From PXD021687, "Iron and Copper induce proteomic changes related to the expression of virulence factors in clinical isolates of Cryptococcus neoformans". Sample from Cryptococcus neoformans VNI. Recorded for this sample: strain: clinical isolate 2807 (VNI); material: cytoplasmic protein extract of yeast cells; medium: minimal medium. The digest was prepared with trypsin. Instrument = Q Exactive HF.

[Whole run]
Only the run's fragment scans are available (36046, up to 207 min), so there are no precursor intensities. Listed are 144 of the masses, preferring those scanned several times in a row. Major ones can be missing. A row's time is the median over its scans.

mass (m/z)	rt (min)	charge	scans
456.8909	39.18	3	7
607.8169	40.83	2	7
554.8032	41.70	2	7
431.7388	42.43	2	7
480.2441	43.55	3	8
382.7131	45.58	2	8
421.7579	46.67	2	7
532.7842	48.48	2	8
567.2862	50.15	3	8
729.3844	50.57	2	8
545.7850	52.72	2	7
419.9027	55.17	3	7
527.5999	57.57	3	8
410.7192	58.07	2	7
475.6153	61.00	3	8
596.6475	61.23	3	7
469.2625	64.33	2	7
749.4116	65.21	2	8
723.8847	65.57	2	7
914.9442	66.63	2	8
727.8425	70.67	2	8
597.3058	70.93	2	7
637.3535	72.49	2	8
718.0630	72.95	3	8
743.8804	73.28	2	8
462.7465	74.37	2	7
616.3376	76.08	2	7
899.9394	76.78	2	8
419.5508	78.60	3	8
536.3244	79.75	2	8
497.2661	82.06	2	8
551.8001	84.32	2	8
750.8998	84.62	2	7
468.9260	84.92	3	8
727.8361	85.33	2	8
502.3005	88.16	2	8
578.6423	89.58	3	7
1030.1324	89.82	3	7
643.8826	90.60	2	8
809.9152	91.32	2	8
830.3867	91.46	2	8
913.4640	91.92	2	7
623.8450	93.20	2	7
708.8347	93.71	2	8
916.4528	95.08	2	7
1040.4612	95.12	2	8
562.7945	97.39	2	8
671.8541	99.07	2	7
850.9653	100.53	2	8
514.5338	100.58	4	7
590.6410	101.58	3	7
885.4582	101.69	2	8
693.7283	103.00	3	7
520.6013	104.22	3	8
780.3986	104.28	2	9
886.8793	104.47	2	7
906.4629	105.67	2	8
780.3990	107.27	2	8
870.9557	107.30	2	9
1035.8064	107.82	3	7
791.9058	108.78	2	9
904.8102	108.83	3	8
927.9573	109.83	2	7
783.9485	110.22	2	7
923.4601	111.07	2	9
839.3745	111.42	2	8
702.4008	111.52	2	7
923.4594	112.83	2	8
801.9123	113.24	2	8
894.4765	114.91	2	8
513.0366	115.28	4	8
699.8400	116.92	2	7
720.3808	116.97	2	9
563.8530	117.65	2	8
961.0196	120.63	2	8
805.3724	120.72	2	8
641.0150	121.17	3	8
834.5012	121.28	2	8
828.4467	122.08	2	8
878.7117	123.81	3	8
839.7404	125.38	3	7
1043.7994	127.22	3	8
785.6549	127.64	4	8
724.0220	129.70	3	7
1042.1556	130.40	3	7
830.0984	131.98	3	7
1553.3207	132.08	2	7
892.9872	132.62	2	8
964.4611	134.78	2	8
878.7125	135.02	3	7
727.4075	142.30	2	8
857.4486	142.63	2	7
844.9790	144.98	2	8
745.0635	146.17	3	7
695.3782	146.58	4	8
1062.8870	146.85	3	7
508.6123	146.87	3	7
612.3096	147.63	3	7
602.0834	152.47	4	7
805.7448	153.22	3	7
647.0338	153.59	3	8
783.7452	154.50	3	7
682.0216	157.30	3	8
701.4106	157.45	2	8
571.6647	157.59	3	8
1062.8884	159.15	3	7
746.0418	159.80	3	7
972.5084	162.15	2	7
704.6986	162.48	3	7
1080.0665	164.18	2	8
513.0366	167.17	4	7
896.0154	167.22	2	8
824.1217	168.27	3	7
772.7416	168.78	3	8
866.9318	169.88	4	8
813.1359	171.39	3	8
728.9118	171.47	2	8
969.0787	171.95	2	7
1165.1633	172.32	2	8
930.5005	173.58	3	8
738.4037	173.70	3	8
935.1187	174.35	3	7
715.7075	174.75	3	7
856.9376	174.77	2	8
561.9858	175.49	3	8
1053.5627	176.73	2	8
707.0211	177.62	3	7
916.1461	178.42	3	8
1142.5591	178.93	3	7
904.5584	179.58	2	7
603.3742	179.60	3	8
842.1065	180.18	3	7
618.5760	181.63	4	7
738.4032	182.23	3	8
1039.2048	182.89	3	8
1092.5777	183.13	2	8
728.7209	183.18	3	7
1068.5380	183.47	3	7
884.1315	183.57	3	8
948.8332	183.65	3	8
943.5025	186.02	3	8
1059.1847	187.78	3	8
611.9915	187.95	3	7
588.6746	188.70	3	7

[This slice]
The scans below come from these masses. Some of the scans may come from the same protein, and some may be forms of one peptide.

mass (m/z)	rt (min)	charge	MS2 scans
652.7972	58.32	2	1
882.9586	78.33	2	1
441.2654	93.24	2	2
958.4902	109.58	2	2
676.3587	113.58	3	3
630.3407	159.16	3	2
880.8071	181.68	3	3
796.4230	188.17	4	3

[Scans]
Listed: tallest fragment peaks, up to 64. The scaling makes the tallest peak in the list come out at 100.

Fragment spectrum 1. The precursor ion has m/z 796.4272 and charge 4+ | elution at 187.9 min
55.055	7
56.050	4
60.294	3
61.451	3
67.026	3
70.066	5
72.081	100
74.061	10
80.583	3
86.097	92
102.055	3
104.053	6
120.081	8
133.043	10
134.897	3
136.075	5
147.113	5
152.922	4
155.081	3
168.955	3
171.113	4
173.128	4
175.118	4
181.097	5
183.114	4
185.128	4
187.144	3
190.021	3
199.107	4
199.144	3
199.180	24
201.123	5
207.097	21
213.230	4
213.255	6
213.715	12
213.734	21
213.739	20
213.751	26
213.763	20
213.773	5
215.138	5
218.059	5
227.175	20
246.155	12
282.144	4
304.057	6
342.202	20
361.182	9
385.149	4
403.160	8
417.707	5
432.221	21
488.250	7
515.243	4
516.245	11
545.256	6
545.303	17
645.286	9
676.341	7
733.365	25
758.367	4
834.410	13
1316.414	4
Annotation: no assignments
Assignment: no confident match
Part of the spectrum fits: LLDPETITHLFQITPTIGC[+57.0215]VVTGMIADAR, 4+, precursor 796.42. Ions: y1 175.118, b2 227.175, y2 246.155, b3 342.202, y3 361.182, y4 432.221, y5 545.303, y6 676.341, y7 733.365, y8 834.410

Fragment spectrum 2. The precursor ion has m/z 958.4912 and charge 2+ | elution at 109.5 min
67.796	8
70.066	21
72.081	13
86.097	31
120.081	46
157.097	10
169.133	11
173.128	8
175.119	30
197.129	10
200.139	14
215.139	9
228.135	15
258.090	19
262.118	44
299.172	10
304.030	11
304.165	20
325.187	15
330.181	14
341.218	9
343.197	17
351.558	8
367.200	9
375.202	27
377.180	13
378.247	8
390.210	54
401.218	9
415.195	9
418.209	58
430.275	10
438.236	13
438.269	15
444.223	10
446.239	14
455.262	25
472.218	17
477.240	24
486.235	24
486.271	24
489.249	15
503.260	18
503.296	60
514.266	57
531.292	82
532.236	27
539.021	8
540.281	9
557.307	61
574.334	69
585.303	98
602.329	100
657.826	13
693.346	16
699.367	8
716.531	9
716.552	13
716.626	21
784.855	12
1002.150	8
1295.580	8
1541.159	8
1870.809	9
Annotation:
immonium P	70.066
immonium V	72.081
immonium L/I	86.097
immonium F	120.081
b2	157.097
y1	175.119
internal-LT-H2O	197.129
internal-NI-CO	200.139
internal-LT	215.139
internal-NI	228.135
internal-PC[+57.0215]	258.090
internal-FN	262.118
internal-NIA	299.172
b3	304.165
internal-FNI	375.202
y3	390.210
b4	418.209
internal-FNIA	446.239
y4-NH3	486.271
y4	503.296
b5-NH3	514.266
b5	531.292
y5-NH3	557.307
y5	574.334
b6-NH3	585.303
b6	602.329
y12(2+)	657.826
y13(2+)	693.346
Assignment: GVFNIAPC[+57.0215]PSDALALTNR
Probability correct: 99%

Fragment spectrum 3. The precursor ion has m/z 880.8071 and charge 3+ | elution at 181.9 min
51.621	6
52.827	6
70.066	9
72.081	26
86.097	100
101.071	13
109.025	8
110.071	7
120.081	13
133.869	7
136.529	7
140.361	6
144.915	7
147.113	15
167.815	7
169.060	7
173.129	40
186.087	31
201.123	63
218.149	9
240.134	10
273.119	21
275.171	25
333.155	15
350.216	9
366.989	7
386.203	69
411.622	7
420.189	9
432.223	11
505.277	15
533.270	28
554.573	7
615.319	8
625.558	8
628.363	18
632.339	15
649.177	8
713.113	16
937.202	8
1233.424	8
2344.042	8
Annotation:
immonium P	70.066
immonium V	72.081
immonium L/I	86.097
immonium Q	101.071
immonium H	110.071
immonium F	120.081
y1	147.113
a2	173.129
internal-GQ	186.087
b2	201.123
y2	218.149
b3-H2O	240.134
internal-SGQ	273.119
internal-GQF	333.155
internal-VLH	350.216
b4	386.203
internal-SGQF	420.189
internal-GQFV	432.223
a5	505.277
b5	533.270
b6-NH3	615.319
y6	628.363
b6	632.339
Assignment: LSGQFVEASEIVLHNFLQPELAAK
Probability correct: 90%

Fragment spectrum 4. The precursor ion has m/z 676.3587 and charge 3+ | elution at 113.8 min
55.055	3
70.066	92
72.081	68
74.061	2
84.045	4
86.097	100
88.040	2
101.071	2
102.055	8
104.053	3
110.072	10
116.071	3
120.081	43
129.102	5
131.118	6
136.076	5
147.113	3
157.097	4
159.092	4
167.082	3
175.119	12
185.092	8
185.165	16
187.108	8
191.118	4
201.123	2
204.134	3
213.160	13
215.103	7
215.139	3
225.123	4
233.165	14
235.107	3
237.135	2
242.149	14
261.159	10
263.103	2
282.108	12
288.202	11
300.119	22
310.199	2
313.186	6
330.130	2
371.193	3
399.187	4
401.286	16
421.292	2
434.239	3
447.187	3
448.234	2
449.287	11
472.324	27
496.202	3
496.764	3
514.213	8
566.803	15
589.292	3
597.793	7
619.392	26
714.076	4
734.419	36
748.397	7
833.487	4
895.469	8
Annotation:
immonium P	70.066
immonium V	72.081
immonium L/I	86.097
immonium D	88.040
immonium H	110.072
immonium F	120.081
internal-PS-CO	157.097
internal-PS-H2O	167.082
y1	175.119
internal-PS	185.092
a2	185.165
internal-DV-CO	187.108
b2	213.160
internal-DV	215.103
internal-DF-CO	235.107
internal-VH	237.135
internal-DF	263.103
internal-PSD-H2O	282.108
y2	288.202
internal-PSD	300.119
y5(2+)	310.199
internal-DVD	330.130
internal-PSDV	399.187
y3	401.286
a4	421.292
internal-PSDF	447.187
b8(2+)	448.234
b4	449.287
y4	472.324
b9(2+)	496.764
internal-PSDVD	514.213
y10(2+)	566.803
b11(2+)	597.793
y5	619.392
y6	734.419
b7	748.397
y7	833.487
b8	895.469
Assignment: LVVHPSDFPSDVDFALLR
Probability correct: 99%

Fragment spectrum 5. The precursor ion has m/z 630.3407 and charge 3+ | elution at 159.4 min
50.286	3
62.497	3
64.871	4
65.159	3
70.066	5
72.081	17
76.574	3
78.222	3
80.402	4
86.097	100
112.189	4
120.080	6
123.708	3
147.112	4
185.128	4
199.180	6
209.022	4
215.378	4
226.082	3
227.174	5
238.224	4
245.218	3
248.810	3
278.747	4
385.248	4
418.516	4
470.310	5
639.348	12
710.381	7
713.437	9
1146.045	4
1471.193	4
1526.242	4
Annotation: no assignments
Assignment: not identified

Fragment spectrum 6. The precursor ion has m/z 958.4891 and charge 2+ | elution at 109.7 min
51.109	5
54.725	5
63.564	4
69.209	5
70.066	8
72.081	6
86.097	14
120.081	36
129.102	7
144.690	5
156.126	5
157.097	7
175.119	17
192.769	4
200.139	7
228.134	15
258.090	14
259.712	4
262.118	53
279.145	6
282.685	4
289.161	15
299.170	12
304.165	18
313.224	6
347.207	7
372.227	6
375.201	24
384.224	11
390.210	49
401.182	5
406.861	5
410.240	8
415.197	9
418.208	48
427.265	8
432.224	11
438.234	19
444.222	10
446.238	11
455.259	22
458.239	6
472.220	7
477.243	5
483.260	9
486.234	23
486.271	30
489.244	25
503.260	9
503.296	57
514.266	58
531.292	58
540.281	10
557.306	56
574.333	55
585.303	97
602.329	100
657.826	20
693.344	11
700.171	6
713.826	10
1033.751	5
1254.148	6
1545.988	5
Same precursor as scan 2 and at about the same time. Shared peaks include scan 2's b5, b6, y1, y3, y4, y5, y12(2+) and y13(2+).
Annotation:
immonium P	70.066
immonium V	72.081
immonium L/I	86.097
immonium F	120.081
a2	129.102
b2	157.097
y1	175.119
internal-NI-CO	200.139
internal-NI	228.134
internal-PC[+57.0215]	258.090
internal-FN	262.118
y2	289.161
internal-NIA	299.170
b3	304.165
internal-FNI	375.201
y3	390.210
b4-NH3	401.182
b4	418.208
internal-FNIA	446.238
y4-NH3	486.271
y4	503.296
b5-NH3	514.266
b5	531.292
y5-NH3	557.306
y5	574.333
b6-NH3	585.303
b6	602.329
y12(2+)	657.826
y13(2+)	693.344
Assignment: GVFNIAPC[+57.0215]PSDALALTNR
Probability correct: 99%

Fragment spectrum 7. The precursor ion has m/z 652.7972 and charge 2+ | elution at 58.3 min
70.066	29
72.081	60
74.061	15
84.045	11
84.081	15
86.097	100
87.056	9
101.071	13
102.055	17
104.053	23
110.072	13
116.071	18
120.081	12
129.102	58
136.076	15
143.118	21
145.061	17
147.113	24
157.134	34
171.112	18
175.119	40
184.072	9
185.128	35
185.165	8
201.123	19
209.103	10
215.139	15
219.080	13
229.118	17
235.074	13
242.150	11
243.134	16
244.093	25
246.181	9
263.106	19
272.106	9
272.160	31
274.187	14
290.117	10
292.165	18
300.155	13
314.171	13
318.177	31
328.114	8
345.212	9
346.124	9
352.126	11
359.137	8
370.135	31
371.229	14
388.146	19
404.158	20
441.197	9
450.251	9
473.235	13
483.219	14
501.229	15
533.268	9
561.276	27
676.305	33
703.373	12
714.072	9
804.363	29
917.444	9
Annotation: no assignments
Assignment: none found

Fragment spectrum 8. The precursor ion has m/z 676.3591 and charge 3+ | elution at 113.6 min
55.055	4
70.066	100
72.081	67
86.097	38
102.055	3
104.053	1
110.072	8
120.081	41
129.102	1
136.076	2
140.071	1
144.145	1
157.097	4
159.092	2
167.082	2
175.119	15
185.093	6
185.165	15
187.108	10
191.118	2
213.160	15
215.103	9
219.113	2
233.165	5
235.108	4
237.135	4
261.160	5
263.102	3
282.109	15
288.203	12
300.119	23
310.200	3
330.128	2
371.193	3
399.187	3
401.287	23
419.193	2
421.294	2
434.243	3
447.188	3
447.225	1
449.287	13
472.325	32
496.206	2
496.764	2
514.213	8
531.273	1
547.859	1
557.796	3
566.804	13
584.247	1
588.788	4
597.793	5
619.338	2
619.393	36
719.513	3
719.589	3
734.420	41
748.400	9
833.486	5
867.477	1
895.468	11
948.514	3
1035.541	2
Same precursor as scan 4 and at about the same time. The peaks in common include that scan's y2, y3, y4, y5, y5(2+), y6, y7 and y10(2+).
Annotation:
immonium P	70.066
immonium V	72.081
immonium L/I	86.097
immonium H	110.072
immonium F	120.081
internal-PS-CO	157.097
internal-PS-H2O	167.082
y1	175.119
internal-PS	185.093
a2	185.165
internal-DV-CO	187.108
internal-FA-CO	191.118
b2	213.160
internal-DV	215.103
internal-FA	219.113
internal-DF-CO	235.108
internal-VH	237.135
internal-DF	263.102
internal-PSD-H2O	282.109
y2	288.203
internal-PSD	300.119
y5(2+)	310.200
internal-DVD	330.128
internal-PSDV	399.187
y3	401.287
a4	421.294
internal-PSDF	447.188
internal-DFAL	447.225
b4	449.287
y4	472.325
b9(2+)	496.764
internal-PSDVD	514.213
b10-H2O(2+)	531.273
y10-H2O(2+)	557.796
y10(2+)	566.804
b11-H2O(2+)	588.788
b11(2+)	597.793
y5	619.393
y6	734.420
b7	748.400
y7	833.486
a8	867.477
b8	895.468
y8	948.514
y9	1035.541
Assignment: LVVHPSDFPSDVDFALLR
Probability correct: 99%

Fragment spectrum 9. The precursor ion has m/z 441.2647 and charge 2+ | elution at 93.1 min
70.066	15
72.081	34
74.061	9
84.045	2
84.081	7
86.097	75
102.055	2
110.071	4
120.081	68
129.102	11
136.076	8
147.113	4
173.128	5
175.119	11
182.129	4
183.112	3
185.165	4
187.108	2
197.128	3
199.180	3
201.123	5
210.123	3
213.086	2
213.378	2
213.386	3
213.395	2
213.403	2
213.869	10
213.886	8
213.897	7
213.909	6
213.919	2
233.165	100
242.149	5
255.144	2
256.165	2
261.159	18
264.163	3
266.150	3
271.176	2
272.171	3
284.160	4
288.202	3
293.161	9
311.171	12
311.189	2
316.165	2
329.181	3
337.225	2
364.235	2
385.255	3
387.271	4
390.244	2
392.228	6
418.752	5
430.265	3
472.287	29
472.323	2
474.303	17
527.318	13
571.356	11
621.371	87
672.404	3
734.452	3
Annotation:
immonium V	72.081
immonium L/I	86.097
immonium F	120.081
y1	175.119
internal-SV	187.108
a2	233.165
b2	261.159
y2-NH3	271.176
y2	288.202
y5(2+)	311.189
y3	387.271
y4	474.303
y5	621.371
y6	734.452
Assignment: FIFSVIR
Probability correct: 99%

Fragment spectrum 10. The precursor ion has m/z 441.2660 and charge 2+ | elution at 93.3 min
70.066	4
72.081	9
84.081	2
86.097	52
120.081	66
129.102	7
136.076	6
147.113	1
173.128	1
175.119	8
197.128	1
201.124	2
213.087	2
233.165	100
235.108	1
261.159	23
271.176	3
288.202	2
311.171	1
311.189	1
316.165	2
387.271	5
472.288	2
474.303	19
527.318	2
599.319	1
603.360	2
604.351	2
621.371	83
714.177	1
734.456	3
The same precursor as scan 9 and at about the same time. Recurring here: scan 9's b2, y1, y2, y3, y4, y5, y5(2+) and y6.
Annotation:
immonium V	72.081
immonium L/I	86.097
immonium F	120.081
y1	175.119
a2	233.165
internal-FS	235.108
b2	261.159
y2-NH3	271.176
y2	288.202
y5(2+)	311.189
y3	387.271
y4	474.303
y5-H2O	603.360
y5-NH3	604.351
y5	621.371
y6	734.456
Assignment: FIFSVIR
Probability correct: 99%

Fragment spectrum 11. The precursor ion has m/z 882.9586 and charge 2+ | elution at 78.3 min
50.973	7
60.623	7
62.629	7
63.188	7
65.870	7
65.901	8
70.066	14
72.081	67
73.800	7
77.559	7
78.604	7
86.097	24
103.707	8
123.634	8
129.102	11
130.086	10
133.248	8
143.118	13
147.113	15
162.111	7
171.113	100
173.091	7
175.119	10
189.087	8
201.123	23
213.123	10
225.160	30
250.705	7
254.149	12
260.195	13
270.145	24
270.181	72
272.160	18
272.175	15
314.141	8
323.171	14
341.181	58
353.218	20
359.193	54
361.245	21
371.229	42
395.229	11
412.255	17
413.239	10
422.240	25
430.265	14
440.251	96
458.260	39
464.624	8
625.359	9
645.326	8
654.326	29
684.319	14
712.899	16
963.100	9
Annotation:
immonium P	70.066
immonium V	72.081
immonium L/I	86.097
y1-H2O	129.102
y1-NH3	130.086
a2	143.118
y1	147.113
b2	171.113
internal-AT	173.091
internal-TS	189.087
internal-VT	201.123
internal-AVT-H2O	254.149
y2	260.195
b3	270.181
internal-AVT	272.160
b4-H2O	353.218
internal-AVTS	359.193
y3	361.245
b4	371.229
a5	430.265
b5-H2O	440.251
b5	458.260
y5	625.359
y12-H2O(2+)	645.326
y12(2+)	654.326
Assignment: VAVTSPDGLNDATYTLK
Probability correct: 99%

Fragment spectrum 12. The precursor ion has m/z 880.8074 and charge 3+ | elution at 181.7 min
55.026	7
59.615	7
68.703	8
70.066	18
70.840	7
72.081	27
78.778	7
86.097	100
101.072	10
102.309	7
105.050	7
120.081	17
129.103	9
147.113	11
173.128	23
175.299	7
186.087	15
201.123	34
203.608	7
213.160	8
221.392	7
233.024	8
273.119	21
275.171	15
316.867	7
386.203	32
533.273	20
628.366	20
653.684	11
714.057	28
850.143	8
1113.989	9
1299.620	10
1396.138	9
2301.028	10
Same precursor as scan 3 and at about the same time. Shared peaks include scan 3's b2, b4, b5, y1 and y6.
Annotation:
immonium P	70.066
immonium V	72.081
immonium L/I	86.097
immonium Q	101.072
immonium F	120.081
y1-H2O	129.103
y1	147.113
a2	173.128
internal-GQ	186.087
b2	201.123
internal-IV	213.160
internal-SGQ	273.119
b4	386.203
b5	533.273
y6	628.366
Assignment: LSGQFVEASEIVLHNFLQPELAAK
Probability correct: 60%

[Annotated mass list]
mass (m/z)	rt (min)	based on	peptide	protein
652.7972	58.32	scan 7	unlabelled	-
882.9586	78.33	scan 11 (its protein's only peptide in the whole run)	VAVTSPDGLNDATYTLK	Oligosaccharyltransferase complex subunit delta (Ribophorin II) (J9VK69) (rests on one peptide)
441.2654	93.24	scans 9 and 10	FIFSVIR	Vesicular-fusion protein SEC18 (J9VW35)
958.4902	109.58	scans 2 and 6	GVFNIAPC[+57.0215]PSDALALTNR	Vesicular-fusion protein SEC18 (J9VW35)
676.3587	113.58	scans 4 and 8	LVVHPSDFPSDVDFALLR	Vesicular-fusion protein SEC18 (J9VW35)
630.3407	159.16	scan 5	unlabelled	-
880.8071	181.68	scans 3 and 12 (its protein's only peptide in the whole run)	LSGQFVEASEIVLHNFLQPELAAK	Nuclear protein (J9VGS3) (rests on one peptide)
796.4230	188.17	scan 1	unlabelled	-

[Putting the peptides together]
- Scans 2, 4, 6, 8, 9 and 10: 3 peptides of Vesicular-fusion protein SEC18 (CNAG_06600, J9VW35). These scans cover residues 120-155 and 158-164 of its 844 residues.